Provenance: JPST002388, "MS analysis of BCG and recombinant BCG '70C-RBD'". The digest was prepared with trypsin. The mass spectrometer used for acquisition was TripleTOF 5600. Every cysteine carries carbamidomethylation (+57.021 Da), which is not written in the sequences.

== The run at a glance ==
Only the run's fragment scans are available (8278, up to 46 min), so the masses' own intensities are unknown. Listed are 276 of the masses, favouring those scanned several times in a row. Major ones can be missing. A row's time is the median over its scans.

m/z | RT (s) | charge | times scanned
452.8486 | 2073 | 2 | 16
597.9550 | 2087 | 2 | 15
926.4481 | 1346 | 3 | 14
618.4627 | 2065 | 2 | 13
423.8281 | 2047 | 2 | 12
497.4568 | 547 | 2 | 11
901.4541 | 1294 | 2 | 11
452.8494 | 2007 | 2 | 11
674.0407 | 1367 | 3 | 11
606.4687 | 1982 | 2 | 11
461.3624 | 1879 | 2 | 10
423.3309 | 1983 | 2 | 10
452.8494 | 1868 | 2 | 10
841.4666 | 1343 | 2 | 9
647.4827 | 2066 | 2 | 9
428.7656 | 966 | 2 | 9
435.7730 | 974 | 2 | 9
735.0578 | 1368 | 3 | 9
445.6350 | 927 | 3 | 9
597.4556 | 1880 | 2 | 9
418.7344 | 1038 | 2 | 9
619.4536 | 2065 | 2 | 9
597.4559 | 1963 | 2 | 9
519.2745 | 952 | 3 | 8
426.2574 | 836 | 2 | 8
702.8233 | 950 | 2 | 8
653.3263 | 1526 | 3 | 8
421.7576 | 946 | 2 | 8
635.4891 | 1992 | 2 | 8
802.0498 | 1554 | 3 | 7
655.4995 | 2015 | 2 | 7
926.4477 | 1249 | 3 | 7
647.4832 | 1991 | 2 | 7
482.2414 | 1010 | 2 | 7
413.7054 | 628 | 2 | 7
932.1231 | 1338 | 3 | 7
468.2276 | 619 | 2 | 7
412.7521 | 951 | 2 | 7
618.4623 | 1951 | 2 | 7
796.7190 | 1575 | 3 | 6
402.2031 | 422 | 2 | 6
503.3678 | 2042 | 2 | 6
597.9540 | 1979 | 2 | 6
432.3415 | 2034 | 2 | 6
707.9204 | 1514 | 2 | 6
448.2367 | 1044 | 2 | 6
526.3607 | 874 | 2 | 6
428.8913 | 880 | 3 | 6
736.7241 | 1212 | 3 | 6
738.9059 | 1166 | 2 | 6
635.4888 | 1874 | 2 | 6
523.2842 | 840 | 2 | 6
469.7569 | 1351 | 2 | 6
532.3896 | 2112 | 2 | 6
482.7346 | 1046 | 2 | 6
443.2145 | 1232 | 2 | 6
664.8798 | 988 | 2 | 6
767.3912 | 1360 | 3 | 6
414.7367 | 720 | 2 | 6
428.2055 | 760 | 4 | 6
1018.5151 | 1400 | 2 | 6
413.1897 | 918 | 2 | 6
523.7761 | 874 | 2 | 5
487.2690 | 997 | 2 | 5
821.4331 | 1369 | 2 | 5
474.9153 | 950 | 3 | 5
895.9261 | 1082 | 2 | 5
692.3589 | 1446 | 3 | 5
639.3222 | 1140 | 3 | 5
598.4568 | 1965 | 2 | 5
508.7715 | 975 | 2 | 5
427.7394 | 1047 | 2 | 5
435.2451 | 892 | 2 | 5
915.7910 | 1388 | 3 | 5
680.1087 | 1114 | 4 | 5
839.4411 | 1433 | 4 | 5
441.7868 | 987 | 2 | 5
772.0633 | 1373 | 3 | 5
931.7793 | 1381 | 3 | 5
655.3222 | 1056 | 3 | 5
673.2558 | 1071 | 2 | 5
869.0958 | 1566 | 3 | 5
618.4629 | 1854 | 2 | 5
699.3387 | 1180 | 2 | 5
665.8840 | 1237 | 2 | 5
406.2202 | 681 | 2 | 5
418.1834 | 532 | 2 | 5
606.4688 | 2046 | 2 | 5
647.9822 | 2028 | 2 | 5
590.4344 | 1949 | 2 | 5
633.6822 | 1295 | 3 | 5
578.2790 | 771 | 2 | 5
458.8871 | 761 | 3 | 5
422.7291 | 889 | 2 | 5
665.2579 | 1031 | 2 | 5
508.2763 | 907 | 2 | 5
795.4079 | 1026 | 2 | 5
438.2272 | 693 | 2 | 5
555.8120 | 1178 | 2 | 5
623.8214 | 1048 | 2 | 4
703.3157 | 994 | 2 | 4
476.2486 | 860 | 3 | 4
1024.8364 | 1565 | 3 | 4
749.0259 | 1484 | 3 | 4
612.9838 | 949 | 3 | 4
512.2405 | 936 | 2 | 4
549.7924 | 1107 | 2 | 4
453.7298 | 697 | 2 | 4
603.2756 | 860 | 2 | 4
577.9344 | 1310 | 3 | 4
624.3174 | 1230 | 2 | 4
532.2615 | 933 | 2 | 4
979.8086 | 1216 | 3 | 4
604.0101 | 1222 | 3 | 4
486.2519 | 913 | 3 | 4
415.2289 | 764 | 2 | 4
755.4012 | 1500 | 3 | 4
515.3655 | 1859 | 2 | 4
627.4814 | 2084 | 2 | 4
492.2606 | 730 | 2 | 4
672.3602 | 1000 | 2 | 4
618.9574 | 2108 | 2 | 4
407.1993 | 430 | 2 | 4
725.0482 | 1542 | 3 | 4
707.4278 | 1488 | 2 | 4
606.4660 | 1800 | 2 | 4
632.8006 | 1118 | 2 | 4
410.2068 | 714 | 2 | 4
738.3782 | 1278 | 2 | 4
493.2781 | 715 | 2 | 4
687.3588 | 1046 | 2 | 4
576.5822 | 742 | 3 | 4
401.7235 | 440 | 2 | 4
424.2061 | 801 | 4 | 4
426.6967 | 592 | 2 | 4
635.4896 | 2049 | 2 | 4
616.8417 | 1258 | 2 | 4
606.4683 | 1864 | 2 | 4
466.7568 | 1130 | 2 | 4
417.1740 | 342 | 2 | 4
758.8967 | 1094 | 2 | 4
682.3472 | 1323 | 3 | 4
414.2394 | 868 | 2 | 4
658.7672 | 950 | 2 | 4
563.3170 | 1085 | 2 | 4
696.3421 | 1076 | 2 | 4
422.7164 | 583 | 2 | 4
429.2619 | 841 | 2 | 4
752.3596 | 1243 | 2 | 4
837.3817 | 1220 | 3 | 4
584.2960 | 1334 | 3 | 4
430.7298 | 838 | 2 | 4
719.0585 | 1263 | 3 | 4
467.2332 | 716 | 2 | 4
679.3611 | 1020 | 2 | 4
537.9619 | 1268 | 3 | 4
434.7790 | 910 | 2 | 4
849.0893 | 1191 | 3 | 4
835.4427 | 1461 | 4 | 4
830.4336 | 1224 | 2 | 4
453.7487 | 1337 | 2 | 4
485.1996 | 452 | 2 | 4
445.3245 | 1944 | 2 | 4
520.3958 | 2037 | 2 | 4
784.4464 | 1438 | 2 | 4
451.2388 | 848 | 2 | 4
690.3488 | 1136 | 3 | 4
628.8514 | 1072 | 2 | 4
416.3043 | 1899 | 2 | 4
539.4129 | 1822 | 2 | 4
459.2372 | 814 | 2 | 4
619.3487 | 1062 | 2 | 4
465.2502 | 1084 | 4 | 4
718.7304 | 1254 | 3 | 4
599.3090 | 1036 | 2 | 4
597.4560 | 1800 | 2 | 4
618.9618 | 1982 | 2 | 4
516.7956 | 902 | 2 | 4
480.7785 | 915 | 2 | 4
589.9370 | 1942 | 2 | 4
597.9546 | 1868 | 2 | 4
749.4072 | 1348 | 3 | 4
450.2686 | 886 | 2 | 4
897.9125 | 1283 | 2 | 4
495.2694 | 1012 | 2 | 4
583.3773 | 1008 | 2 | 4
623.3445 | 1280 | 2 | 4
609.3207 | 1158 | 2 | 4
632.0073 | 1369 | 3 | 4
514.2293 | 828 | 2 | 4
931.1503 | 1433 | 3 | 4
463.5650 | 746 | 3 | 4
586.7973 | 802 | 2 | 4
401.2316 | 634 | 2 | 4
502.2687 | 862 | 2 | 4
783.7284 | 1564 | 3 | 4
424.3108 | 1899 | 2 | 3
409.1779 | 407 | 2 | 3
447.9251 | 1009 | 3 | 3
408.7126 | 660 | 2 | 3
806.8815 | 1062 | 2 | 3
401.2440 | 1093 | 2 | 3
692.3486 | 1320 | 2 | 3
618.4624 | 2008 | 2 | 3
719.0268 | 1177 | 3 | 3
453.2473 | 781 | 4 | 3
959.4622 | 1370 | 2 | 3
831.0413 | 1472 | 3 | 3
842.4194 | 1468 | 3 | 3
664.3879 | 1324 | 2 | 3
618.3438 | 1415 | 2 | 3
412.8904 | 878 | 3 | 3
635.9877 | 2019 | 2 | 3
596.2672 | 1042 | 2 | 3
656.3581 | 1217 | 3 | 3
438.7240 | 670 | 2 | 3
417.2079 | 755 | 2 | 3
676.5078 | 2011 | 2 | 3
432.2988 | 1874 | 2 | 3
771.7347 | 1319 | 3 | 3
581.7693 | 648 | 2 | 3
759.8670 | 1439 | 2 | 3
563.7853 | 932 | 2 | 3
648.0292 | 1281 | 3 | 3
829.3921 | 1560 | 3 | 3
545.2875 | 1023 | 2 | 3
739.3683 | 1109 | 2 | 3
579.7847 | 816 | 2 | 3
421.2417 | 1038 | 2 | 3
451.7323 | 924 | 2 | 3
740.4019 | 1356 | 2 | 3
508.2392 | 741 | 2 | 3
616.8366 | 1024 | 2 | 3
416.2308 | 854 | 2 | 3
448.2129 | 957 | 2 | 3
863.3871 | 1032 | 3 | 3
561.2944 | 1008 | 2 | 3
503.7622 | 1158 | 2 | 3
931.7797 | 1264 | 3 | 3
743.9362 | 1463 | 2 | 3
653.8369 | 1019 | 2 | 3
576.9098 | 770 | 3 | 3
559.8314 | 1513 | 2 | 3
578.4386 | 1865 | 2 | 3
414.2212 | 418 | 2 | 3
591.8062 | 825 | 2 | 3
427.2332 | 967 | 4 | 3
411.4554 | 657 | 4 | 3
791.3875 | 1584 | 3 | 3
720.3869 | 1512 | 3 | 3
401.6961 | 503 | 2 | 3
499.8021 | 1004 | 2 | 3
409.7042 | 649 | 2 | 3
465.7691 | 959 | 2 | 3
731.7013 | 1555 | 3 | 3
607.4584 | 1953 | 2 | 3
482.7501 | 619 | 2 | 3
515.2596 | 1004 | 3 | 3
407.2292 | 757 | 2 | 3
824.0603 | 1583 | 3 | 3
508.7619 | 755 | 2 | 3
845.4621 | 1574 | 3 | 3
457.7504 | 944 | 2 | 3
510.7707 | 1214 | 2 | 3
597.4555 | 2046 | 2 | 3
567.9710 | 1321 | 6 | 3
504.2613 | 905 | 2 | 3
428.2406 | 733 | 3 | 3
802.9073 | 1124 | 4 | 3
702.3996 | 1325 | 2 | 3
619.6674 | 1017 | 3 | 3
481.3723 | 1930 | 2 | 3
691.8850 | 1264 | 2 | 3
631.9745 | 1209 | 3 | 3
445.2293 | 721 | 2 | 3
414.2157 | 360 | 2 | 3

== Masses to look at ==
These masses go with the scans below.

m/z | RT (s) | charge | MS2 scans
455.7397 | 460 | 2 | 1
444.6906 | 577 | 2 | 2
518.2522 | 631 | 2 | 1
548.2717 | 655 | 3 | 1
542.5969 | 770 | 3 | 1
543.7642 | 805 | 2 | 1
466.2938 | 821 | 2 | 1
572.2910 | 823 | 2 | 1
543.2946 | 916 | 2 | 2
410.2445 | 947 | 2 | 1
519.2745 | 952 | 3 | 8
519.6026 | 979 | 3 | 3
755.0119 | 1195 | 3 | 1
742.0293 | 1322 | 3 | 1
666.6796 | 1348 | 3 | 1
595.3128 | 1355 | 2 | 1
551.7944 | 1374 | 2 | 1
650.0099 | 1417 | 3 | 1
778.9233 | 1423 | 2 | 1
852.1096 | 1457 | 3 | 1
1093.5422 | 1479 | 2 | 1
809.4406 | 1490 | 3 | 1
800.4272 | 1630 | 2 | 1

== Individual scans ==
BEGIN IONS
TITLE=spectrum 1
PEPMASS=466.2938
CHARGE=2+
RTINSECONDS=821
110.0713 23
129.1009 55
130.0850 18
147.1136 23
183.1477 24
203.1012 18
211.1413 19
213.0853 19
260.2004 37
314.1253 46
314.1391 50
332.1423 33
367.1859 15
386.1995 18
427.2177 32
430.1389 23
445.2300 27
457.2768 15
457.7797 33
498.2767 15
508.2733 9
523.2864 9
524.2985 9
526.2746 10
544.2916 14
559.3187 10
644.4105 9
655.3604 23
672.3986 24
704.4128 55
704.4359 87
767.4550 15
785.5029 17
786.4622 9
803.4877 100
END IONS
Fragment matches: 147.1136 = y1; 260.2004 = y2; 704.4128 = y6; 803.4877 = y7; 559.3187 = b5; 672.3986 = b6; 785.5029 = b7; 129.1009 = y1-H2O; 130.0850 = y1-NH3; 786.4622 = y7-NH3; 211.1413 = b2-NH3; 655.3604 = b6-NH3; 767.4550 = b7-H2O; 644.4105 = a6; 457.2768 = parent-H2O^2; 457.7797 = parent-NH3^2; 314.1391 = int(TET-H2O); 332.1423 = int(TET); 445.2300 = int(TETL)
Putative IDs:
#1 KVTETLLK [almost certain]

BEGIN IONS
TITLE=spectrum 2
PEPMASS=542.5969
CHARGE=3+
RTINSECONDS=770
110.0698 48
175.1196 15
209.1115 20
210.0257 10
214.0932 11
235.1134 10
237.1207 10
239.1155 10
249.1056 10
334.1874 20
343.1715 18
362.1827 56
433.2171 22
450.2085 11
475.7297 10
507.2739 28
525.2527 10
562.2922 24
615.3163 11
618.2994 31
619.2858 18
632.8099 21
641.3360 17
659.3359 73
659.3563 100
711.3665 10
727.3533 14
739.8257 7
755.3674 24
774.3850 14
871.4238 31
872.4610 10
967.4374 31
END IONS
Fragment matches: 175.1196 = y1; 562.2922 = y5; 659.3563 = y6; 774.3850 = y7; 871.4238 = y8; 632.8099 = y12^2; 362.1827 = b3; 433.2171 = b4; 618.2994 = b6; 755.3674 = b7; 967.4374 = b9; 343.1715 = y3-NH3; 641.3360 = y6-H2O; 334.1874 = a3; 110.0698 = imm(H)
Putative IDs:
#1 [Gln->pyro-Glu]-QIHAGQHPDPTTNAR [almost certain]

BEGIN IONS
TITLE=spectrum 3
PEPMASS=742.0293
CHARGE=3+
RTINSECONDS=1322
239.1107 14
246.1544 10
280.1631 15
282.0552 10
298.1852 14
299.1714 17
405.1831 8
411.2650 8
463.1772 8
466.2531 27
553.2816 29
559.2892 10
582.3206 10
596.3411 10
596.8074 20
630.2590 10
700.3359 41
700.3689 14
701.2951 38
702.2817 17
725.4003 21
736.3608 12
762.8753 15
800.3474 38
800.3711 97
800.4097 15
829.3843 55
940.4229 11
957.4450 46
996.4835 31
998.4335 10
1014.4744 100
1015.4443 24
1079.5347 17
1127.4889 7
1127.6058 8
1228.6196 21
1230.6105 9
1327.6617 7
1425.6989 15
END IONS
Fragment matches: 246.1544 = y2; 466.2531 = y4; 553.2816 = y5; 700.3359 = y6; 829.3843 = y7; 957.4450 = y8; 1014.4744 = y9; 1228.6196 = y11; 1327.6617 = y12; 239.1107 = b2; 630.2590 = b5; 701.2951 = b6; 800.3711 = b7; 996.4835 = b9; 762.8753 = b14^2; 940.4229 = y8-NH3; 1079.5347 = b10-H2O; 596.8074 = b11-H2O^2; 736.3608 = parent-NH3^3; 299.1714 = int(LGQ); 405.1831 = int(QEF); 411.2650 = int(PVTL); 596.3411 = int(PVTLGQ)
Putative IDs:
#1 THLM[Dioxidation]DAVPVTLGQEFSGYAR [highly likely]

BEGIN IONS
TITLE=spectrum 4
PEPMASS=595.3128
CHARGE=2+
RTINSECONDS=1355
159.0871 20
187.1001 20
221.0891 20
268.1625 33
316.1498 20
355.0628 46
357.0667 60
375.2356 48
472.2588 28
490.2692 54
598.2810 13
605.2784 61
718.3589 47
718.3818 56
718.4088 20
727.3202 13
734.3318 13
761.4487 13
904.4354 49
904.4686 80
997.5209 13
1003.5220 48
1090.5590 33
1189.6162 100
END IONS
Fragment matches: 375.2356 = y3; 490.2692 = y4; 605.2784 = y5; 718.3818 = y6; 904.4686 = y7; 1003.5220 = y8; 1090.5590 = y9; 472.2588 = b4; 268.1625 = b3-H2O; 997.5209 = b9-H2O; 1189.6162 = parent; 316.1498 = int(DLS)
Putative IDs:
#1 VSVWLDDLSR [almost certain]

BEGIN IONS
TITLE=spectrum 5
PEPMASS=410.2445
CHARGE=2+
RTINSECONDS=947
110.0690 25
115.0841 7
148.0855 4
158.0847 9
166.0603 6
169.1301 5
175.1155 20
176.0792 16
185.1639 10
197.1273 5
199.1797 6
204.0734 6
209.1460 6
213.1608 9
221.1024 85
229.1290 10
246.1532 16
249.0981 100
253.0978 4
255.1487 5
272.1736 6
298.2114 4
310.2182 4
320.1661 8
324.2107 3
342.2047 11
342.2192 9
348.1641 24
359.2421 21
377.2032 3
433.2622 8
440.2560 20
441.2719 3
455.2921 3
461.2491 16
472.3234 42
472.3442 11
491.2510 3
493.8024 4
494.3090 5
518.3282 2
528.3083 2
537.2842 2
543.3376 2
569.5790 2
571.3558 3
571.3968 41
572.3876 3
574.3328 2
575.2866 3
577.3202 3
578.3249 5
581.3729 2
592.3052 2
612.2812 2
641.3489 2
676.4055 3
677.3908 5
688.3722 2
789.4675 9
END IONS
Fragment matches: 175.1155 = y1; 246.1532 = y2; 359.2421 = y3; 472.3234 = y4; 571.3968 = y5; 249.0981 = b2; 348.1641 = b3; 461.2491 = b4; 574.3328 = b5; 229.1290 = y2-NH3; 342.2192 = y3-NH3; 455.2921 = y4-NH3; 581.3729 = b6-CH4SO; 221.1024 = a2; 320.1661 = a3; 185.1639 = int(VI-CO); 213.1608 = int(VI); 298.2114 = int(ILA)
Putative IDs:
#1 M[Oxidation]TVILAR [highly likely]

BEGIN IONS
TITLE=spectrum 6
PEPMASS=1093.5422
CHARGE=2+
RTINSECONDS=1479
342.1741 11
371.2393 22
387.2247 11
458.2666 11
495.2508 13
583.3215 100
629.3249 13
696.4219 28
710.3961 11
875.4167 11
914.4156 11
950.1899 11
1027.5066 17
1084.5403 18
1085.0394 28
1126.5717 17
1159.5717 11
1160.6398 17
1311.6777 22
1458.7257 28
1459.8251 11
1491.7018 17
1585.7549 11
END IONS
Fragment matches: 371.2393 = y3; 583.3215 = y5; 696.4219 = y6; 1027.5066 = y9; 1126.5717 = y10; 1311.6777 = y12; 1458.7257 = y13; 875.4167 = b8; 1159.5717 = b11; 1585.7549 = b15-H2O; 1084.5403 = parent-H2O^2; 1085.0394 = parent-NH3^2
Putative IDs:
#1 VASVEELM[Oxidation]NAVDESIPDPVR [highly likely]

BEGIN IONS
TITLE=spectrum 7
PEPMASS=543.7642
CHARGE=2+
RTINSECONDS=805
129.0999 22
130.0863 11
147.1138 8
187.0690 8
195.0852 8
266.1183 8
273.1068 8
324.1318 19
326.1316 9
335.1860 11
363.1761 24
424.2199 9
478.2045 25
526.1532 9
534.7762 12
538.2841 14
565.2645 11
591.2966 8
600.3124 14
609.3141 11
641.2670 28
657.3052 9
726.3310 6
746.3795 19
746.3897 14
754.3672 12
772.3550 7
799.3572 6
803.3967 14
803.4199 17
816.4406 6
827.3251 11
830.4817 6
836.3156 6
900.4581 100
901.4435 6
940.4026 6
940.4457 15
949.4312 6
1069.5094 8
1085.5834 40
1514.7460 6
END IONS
Fragment matches: 147.1138 = y1; 538.2841 = y4; 609.3141 = y5; 746.3795 = y6; 803.3967 = y7; 900.4581 = y8; 187.0690 = b2; 478.2045 = b5; 827.3251 = b8; 940.4026 = b9; 129.0999 = y1-H2O; 130.0863 = y1-NH3; 591.2966 = y5-H2O; 266.1183 = b3-H2O; 534.7762 = parent-H2O^2; 195.0852 = int(GH); 324.1318 = int(HAD); 363.1761 = int(APGH); 641.2670 = int(PGHADY)
Putative IDs:
#1 DAPGHADYIK [almost certain]

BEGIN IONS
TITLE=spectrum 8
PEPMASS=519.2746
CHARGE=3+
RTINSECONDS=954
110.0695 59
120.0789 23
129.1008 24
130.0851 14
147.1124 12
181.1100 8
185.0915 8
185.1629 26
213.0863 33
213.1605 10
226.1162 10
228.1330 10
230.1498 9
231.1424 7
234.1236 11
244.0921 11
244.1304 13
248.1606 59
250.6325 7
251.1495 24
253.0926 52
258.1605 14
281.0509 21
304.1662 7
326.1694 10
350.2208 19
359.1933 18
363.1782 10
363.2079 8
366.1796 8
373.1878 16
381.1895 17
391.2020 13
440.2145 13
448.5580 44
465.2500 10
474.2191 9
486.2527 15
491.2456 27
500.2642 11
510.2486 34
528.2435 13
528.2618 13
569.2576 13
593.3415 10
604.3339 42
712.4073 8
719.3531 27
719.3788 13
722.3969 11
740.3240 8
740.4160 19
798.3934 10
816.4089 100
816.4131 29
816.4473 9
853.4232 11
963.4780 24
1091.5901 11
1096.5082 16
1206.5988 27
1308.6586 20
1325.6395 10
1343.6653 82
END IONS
Fragment matches: 147.1124 = y1; 248.1606 = y2; 491.2456 = y4; 604.3339 = y5; 719.3531 = y6; 816.4089 = y7; 963.4780 = y8; 1091.5901 = y9; 1206.5988 = y10; 1343.6653 = y11; 448.5580 = y11^3; 486.2527 = y12^3; 213.1605 = b2; 350.2208 = b3; 465.2500 = b4; 593.3415 = b5; 740.4160 = b6; 1308.6586 = b11; 129.1008 = y1-H2O; 130.0851 = y1-NH3; 230.1498 = y2-H2O; 359.1933 = y3-H2O; 474.2191 = y4-NH3; 798.3934 = y7-H2O; 1325.6395 = y11-H2O; 722.3969 = b6-H2O; 185.1629 = a2; 712.4073 = a6; 185.0915 = int(PD-CO); 213.0863 = int(PD); 228.1330 = int(LN); 244.0921 = int(NE); 244.1304 = int(DK); 251.1495 = int(LH); 253.0926 = int(HD); 326.1694 = int(PDL); 366.1796 = int(LHD); 381.1895 = int(HDK); 391.2020 = int(DKF); 440.2145 = int(PDLN); 528.2618 = int(HDKF); 569.2576 = int(PDLNE); 110.0695 = imm(H); 120.0789 = imm(F)
Putative IDs:
#1 VLHDKFPDLNETK [almost certain]

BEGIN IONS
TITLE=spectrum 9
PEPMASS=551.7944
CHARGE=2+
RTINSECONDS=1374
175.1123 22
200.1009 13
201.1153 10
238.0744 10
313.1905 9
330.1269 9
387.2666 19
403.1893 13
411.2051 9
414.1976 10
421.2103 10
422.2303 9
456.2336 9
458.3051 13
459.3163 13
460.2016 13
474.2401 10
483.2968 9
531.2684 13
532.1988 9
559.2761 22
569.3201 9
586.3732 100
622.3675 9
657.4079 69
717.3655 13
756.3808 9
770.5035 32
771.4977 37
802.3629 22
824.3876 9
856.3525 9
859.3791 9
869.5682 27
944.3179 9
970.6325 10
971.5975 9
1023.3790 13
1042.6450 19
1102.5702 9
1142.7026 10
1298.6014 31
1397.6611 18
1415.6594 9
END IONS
Fragment matches: none
Putative IDs: unassigned
A peptide near this m/z would explain some peaks: KTDDVAGDGTTTATVLAQALVR [z=4] - 387.2666 = y3; 458.3051 = y4; 460.2016 = b4; 559.2761 = b5; 586.3732 = y5; 657.4079 = y6; 802.3629 = b8; 859.3791 = b9; 869.5682 = y8; 1142.7026 = y11

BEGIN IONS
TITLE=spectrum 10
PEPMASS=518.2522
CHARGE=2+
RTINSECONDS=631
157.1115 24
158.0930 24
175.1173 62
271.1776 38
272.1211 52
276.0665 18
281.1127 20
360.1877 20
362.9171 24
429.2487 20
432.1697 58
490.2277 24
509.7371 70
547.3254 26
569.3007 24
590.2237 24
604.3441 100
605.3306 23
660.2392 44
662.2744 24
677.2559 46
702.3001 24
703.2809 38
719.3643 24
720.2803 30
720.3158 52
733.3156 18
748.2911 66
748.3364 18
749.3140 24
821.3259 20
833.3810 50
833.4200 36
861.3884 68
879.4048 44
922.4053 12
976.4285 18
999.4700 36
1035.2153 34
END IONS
Fragment matches: 175.1173 = y1; 547.3254 = y5; 604.3441 = y6; 719.3643 = y7; 360.1877 = y7^2; 879.4048 = y8; 432.1697 = b3; 590.2237 = b5; 677.2559 = b6; 748.2911 = b7; 861.3884 = b8; 157.1115 = y1-H2O; 158.0930 = y1-NH3; 271.1776 = y2-NH3; 429.2487 = y4-NH3; 660.2392 = b6-NH3; 720.3158 = a7; 509.7371 = parent-NH3^2; 276.0665 = int(CD)
Putative IDs:
#1 RCDGTSALR [almost certain]

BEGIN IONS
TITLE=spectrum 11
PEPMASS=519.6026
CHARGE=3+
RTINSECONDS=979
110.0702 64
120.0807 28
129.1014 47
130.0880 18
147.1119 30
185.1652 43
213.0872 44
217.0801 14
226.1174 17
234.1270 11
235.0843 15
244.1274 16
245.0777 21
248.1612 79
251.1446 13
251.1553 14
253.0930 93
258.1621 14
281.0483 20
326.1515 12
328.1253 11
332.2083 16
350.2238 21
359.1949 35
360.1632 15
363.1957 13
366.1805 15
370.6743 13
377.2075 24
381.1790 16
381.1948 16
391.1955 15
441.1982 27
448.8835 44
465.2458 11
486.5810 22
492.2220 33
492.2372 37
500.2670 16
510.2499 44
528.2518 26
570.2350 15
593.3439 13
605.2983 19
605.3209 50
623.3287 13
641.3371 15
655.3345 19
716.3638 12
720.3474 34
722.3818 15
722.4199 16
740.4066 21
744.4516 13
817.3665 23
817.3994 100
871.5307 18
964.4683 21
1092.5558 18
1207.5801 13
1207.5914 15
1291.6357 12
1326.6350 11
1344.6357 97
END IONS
Against scan 8, this peptide measures about 0.98 Da heavier. Shared peaks include scan 8's b3, b4, b5, b6, y1 and y2. Shifted by that mass: scan 8's y4 to 492.2372, y5 to 605.3209, y6 to 720.3474, y7 to 817.3994, y8 to 964.4683.
Fragment matches: 147.1119 = y1; 248.1612 = y2; 377.2075 = y3; 492.2372 = y4; 605.3209 = y5; 720.3474 = y6; 817.3994 = y7; 964.4683 = y8; 1092.5558 = y9; 1207.5801 = y10; 1344.6357 = y11; 448.8835 = y11^3; 486.5810 = y12^3; 350.2238 = b3; 465.2458 = b4; 593.3439 = b5; 740.4066 = b6; 655.3345 = b11^2; 129.1014 = y1-H2O; 130.0880 = y1-NH3; 359.1949 = y3-H2O; 360.1632 = y3-NH3; 1326.6350 = y11-H2O; 332.2083 = b3-H2O; 722.3818 = b6-H2O; 1291.6357 = b11-H2O; 185.1652 = a2; 213.0872 = int(PD); 217.0801 = int(N[Deamidated]E-CO); 244.1274 = int(DK); 245.0777 = int(N[Deamidated]E); 251.1553 = int(LH); 253.0930 = int(HD); 366.1805 = int(LHD); 381.1948 = int(HDK); 391.1955 = int(DKF); 441.1982 = int(PDLN[Deamidated]); 528.2518 = int(HDKF); 110.0702 = imm(H); 120.0807 = imm(F)
Putative IDs:
#1 VLHDKFPDLN[Deamidated]ETK [almost certain]

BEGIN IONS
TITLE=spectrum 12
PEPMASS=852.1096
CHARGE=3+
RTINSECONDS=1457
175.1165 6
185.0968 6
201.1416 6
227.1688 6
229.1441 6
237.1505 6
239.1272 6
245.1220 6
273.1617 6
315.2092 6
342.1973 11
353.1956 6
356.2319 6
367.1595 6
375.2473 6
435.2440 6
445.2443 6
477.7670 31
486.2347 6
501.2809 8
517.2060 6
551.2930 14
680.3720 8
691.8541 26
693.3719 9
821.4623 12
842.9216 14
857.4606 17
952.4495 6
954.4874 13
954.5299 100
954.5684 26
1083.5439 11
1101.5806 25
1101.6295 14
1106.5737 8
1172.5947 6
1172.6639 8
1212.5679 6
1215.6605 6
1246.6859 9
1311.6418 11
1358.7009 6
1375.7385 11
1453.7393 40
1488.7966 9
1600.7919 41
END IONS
Fragment matches: 857.4606 = y9; 954.5299 = y10; 477.7670 = y10^2; 1101.5806 = y11; 551.2930 = y11^2; 1172.6639 = y12; 1358.7009 = y14; 1083.5439 = b10; 1311.6418 = b12; 1453.7393 = b14; 1600.7919 = b15; 952.4495 = b9-H2O; 342.1973 = int(LLD)
Putative IDs:
#1 VPLEEPM[Oxidation]SALLDAAFPPASVTGTPK [highly likely]

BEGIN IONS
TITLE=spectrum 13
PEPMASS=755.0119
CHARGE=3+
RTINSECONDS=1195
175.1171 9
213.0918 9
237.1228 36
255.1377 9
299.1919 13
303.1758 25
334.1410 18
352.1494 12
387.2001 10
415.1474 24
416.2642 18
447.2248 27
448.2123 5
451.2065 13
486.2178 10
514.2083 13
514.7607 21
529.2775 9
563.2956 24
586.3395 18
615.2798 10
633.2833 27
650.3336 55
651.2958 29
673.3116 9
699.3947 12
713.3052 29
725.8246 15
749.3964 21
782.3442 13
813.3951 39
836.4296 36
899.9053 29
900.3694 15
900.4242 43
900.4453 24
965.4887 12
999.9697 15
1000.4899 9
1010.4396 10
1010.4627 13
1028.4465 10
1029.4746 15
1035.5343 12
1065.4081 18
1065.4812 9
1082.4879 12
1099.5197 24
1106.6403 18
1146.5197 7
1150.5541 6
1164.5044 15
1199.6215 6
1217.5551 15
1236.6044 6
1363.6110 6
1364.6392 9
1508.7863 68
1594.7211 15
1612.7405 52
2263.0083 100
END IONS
Fragment matches: 175.1171 = y1; 303.1758 = y2; 416.2642 = y3; 563.2956 = y4; 650.3336 = y5; 813.3951 = y6; 900.4242 = y7; 1028.4465 = y8; 514.7607 = y8^2; 1099.5197 = y9; 1612.7405 = y14; 899.9053 = y16^2; 999.9697 = y18^2; 352.1494 = b3; 651.2958 = b6; 1065.4081 = b10; 1164.5044 = b11; 1363.6110 = b13; 586.3395 = y5-CH4SO; 749.3964 = y6-CH4SO; 836.4296 = y7-CH4SO; 1010.4627 = y8-H2O; 1035.5343 = y9-CH4SO; 1082.4879 = y9-NH3; 1594.7211 = y14-H2O; 334.1410 = b3-H2O; 447.2248 = b4-H2O; 633.2833 = b6-H2O; 1146.5197 = b11-H2O; 1217.5551 = b12-H2O; 237.1228 = a2; 2263.0083 = parent; 415.1474 = int(PDSD); 514.2083 = int(PDSDV)
Putative IDs:
#1 TYSIGEPDSDVAQSYSM[Oxidation]LQR [almost certain]

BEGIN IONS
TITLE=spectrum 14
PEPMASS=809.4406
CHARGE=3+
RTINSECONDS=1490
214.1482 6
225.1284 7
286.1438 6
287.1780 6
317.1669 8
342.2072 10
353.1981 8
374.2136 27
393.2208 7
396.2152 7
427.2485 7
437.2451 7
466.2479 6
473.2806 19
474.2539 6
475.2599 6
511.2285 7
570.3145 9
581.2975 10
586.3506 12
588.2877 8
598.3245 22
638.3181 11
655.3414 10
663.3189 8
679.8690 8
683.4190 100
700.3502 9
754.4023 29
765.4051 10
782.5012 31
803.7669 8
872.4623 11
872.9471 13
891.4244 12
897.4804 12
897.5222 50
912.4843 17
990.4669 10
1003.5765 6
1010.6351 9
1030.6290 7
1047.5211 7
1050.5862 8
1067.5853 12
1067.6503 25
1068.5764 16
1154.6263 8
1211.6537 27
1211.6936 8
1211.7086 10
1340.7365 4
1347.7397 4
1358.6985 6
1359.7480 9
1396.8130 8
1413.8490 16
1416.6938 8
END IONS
Fragment matches: 374.2136 = y4; 473.2806 = y5; 586.3506 = y6; 683.4190 = y7; 342.2072 = y7^2; 782.5012 = y8; 897.5222 = y9; 1010.6351 = y10; 1067.6503 = y11; 1154.6263 = y12; 1211.6936 = y13; 1358.6985 = y14; 679.8690 = y14^2; 598.3245 = b5; 655.3414 = b6; 754.4023 = b7; 912.4843 = b9; 1068.5764 = b11; 1416.6938 = b15; 286.1438 = y3-NH3; 1340.7365 = y14-H2O; 225.1284 = b2-NH3; 581.2975 = b5-NH3; 638.3181 = b6-NH3; 1050.5862 = b11-H2O; 214.1482 = a2; 803.7669 = parent-NH3^3
Putative IDs:
#1 QLQEVGVGTGVFGSGLDVPIVAAGR [almost certain]

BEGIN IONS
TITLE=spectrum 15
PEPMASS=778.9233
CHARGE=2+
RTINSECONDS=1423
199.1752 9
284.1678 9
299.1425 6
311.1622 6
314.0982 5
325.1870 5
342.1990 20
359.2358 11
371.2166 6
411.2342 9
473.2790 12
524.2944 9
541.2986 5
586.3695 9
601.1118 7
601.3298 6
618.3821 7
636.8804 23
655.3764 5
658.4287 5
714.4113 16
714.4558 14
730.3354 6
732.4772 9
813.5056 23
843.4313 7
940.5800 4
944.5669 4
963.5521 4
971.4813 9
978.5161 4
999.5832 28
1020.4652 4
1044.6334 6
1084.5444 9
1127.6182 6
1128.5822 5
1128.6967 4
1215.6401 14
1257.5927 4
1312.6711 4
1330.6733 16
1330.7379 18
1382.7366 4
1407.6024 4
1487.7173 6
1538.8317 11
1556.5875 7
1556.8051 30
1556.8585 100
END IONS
Fragment matches: 359.2358 = y3; 473.2790 = y4; 586.3695 = y5; 714.4113 = y6; 813.5056 = y7; 999.5832 = y8; 1128.5822 = y9; 1215.6401 = y10; 1330.6733 = y11; 342.1990 = b3; 843.4313 = b7; 971.4813 = b8; 1084.5444 = b9; 1382.7366 = b12; 1312.6711 = y11-H2O; 411.2342 = b4-H2O; 199.1752 = a2
Putative IDs:
#1 LIDSEWVQLNLAR [almost certain]

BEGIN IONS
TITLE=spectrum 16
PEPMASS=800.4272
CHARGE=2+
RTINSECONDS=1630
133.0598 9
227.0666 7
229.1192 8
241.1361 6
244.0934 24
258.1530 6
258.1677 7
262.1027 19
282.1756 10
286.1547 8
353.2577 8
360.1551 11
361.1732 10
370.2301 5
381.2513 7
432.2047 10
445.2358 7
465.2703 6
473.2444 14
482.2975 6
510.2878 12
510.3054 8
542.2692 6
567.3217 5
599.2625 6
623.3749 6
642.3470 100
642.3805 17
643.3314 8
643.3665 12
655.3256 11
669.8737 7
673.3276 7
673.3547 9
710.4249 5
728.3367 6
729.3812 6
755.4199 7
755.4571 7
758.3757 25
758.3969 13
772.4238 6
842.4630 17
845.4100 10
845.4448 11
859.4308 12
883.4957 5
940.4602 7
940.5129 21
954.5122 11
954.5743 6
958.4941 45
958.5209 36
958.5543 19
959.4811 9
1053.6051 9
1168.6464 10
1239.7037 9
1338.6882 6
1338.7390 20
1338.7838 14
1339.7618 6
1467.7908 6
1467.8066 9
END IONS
Fragment matches: 133.0598 = y1; 262.1027 = y2; 361.1732 = y3; 432.2047 = y4; 642.3470 = y6; 755.4199 = y7; 842.4630 = y8; 286.1547 = b2; 758.3969 = b6; 845.4100 = b7; 958.4941 = b8; 1168.6464 = b10; 1239.7037 = b11; 1338.7390 = b12; 1467.7908 = b13; 244.0934 = y2-H2O; 940.5129 = b8-H2O; 258.1530 = a2; 229.1192 = int(VE); 282.1756 = int(PIA); 360.1551 = int(PDF); 381.2513 = int(PIAV); 473.2444 = int(PDFL); 510.2878 = int(PIAVE); 673.3547 = int(PDFLSL); 1339.7618 = b12 13C
Putative IDs:
#1 WVPDFLSLPIAVEN [almost certain]

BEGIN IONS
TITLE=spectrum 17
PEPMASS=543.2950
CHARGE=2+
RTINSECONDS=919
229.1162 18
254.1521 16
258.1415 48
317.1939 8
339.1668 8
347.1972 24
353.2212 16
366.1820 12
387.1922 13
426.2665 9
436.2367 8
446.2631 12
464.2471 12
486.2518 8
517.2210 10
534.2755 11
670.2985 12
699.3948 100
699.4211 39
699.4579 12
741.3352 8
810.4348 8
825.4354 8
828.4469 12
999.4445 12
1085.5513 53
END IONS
Fragment matches: 347.1972 = y3; 446.2631 = y4; 699.3948 = y7; 828.4469 = y8; 258.1415 = b3; 387.1922 = b4; 810.4348 = b9; 534.2755 = parent-H2O^2; 254.1521 = int(PGV); 353.2212 = int(PGVV)
Putative IDs:
#1 SGLEPGVVAEK [almost certain]

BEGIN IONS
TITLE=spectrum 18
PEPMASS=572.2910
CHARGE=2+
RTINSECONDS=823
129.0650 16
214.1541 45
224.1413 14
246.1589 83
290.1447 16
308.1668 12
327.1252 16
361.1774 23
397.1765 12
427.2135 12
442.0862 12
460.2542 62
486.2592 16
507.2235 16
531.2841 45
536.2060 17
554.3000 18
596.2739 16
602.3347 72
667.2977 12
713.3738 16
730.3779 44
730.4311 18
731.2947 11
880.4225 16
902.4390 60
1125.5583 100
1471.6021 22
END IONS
Fragment matches: 246.1589 = y2; 361.1774 = y3; 460.2542 = y4; 531.2841 = y5; 602.3347 = y6; 730.3779 = y7; 902.4390 = y9; 713.3738 = y7-NH3; 224.1413 = b2-H2O; 397.1765 = b4-NH3; 596.2739 = b6-NH3; 667.2977 = b7-NH3; 880.4225 = b9-H2O; 214.1541 = a2
Putative IDs:
#1 QLGDQAAVDAR [almost certain]

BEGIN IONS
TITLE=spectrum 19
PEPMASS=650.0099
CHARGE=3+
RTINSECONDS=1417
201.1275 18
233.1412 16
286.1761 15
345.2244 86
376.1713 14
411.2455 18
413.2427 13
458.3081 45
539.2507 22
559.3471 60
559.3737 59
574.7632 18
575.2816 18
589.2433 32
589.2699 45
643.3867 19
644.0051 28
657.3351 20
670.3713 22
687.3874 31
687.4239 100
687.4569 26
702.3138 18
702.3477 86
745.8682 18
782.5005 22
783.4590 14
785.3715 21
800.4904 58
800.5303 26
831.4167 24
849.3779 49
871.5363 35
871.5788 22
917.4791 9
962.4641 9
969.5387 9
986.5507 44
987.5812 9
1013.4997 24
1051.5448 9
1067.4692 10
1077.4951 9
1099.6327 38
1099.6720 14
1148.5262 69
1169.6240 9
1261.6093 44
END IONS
Fragment matches: 345.2244 = y3; 458.3081 = y4; 559.3471 = y5; 687.4239 = y6; 800.4904 = y7; 871.5363 = y8; 986.5507 = y9; 1099.6327 = y10; 589.2699 = b5; 702.3477 = b6; 849.3779 = b7; 962.4641 = b8; 1077.4951 = b9; 539.2507 = b9^2; 1148.5262 = b10; 574.7632 = b10^2; 1261.6093 = b11; 745.8682 = b13^2; 670.3713 = y6-NH3; 782.5005 = y7-H2O; 783.4590 = y7-NH3; 969.5387 = y9-NH3; 785.3715 = b7-CH4SO; 1013.4997 = b9-CH4SO; 644.0051 = parent-H2O^3; 413.2427 = int(LDAL)
Putative IDs:
#1 SRDTELM[Oxidation]LDALQTLGLR [almost certain]

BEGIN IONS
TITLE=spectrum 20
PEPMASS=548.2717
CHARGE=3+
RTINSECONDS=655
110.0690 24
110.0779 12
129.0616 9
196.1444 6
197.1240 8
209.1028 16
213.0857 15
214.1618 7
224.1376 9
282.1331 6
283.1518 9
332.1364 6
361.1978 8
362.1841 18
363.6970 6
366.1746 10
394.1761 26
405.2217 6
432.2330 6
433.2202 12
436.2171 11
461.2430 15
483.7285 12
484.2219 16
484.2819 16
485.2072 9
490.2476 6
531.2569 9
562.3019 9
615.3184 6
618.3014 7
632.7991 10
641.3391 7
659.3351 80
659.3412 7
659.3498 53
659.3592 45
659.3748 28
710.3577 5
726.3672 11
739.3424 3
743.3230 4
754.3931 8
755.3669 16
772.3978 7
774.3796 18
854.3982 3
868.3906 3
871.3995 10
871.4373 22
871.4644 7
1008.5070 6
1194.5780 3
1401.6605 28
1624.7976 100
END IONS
Relative to scan 2, the neutral mass is about 17.02 Da heavier. Shared peaks include that scan's y5, y6, y7, y8 and y12^2. Moved by the same mass: scan 2's b7 to 772.3978.
Fragment matches: 461.2430 = y4; 562.3019 = y5; 659.3498 = y6; 774.3796 = y7; 871.4373 = y8; 436.2171 = y8^2; 1008.5070 = y9; 632.7991 = y12^2; 1401.6605 = y13; 772.3978 = b7; 641.3391 = y6-H2O; 854.3982 = y8-NH3; 224.1376 = b2-H2O; 361.1978 = b3-H2O; 362.1841 = b3-NH3; 432.2330 = b4-H2O; 433.2202 = b4-NH3; 490.2476 = b5-NH3; 618.3014 = b6-NH3; 754.3931 = b7-H2O; 755.3669 = b7-NH3; 483.7285 = b9-H2O^2; 484.2219 = b9-NH3^2; 726.3672 = b14-NH3^2; 214.1618 = a2; 209.1028 = int(HA); 213.0857 = int(PD); 110.0690 = imm(H)
Putative IDs:
#1 QIHAGQHPDPTTNAR [almost certain]

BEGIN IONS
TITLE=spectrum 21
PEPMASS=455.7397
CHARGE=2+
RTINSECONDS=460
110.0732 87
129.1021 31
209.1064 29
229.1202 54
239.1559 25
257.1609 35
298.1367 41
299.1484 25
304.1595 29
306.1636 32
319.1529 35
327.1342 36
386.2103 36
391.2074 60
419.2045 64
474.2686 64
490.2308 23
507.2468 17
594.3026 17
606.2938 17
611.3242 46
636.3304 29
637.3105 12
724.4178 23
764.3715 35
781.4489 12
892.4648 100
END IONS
Fragment matches: 474.2686 = y4; 611.3242 = y5; 306.1636 = y5^2; 724.4178 = y6; 781.4489 = y7; 391.2074 = y7^2; 636.3304 = b6; 764.3715 = b7; 129.1021 = y1-H2O; 257.1609 = y2-H2O; 386.2103 = y3-NH3; 229.1202 = y4-NH3^2; 594.3026 = y5-NH3; 419.2045 = b4-H2O; 490.2308 = b5-H2O; 209.1064 = int(HA); 110.0732 = imm(H)
Putative IDs:
#1 EGIHAQQK [highly likely]

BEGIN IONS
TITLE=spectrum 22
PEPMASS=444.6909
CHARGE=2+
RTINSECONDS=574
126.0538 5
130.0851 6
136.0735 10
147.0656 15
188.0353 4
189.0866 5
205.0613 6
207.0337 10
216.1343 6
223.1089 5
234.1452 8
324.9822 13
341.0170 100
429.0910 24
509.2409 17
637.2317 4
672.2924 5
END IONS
Fragment matches: 234.1452 = y2; 509.2409 = y5; 672.2924 = y6; 130.0851 = y1-NH3; 216.1343 = y2-H2O; 637.2317 = b6-H2O; 189.0866 = a2; 136.0735 = imm(Y)
Putative IDs:
#1 ESYGM[Oxidation]ASK [highly likely]

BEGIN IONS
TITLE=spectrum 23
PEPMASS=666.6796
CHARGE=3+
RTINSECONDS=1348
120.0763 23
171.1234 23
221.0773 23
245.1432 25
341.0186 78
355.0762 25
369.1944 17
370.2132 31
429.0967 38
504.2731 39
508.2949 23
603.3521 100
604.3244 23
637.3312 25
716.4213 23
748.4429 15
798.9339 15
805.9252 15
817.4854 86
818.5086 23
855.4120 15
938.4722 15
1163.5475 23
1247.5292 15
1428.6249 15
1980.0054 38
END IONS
Fragment matches: 504.2731 = y4; 603.3521 = y5; 716.4213 = y6; 817.4854 = y7; 370.2132 = b4; 805.9252 = y15-H2O^2; 1163.5475 = b12-H2O
Putative IDs:
#1 VAAQAFSSFNSATLVTVER [highly likely]

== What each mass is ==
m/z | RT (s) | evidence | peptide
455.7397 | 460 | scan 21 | EGIHAQQK
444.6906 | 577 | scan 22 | ESYGM[Oxidation]ASK
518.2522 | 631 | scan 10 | RCDGTSALR
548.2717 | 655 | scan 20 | QIHAGQHPDPTTNAR
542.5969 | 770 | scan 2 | [Gln->pyro-Glu]-QIHAGQHPDPTTNAR
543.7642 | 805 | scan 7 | DAPGHADYIK
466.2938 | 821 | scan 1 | KVTETLLK
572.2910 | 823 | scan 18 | QLGDQAAVDAR
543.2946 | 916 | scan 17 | SGLEPGVVAEK
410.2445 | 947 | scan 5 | M[Oxidation]TVILAR
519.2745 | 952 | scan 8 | VLHDKFPDLNETK
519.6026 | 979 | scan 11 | VLHDKFPDLN[Deamidated]ETK
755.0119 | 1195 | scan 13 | TYSIGEPDSDVAQSYSM[Oxidation]LQR
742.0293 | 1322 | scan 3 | THLM[Dioxidation]DAVPVTLGQEFSGYAR
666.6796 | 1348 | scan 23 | VAAQAFSSFNSATLVTVER
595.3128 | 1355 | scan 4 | VSVWLDDLSR
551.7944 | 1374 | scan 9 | unknown
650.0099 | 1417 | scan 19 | SRDTELM[Oxidation]LDALQTLGLR
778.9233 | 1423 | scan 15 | LIDSEWVQLNLAR
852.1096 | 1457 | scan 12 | VPLEEPM[Oxidation]SALLDAAFPPASVTGTPK
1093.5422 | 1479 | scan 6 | VASVEELM[Oxidation]NAVDESIPDPVR
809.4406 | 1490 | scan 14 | QLQEVGVGTGVFGSGLDVPIVAAGR
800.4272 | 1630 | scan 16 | WVPDFLSLPIAVEN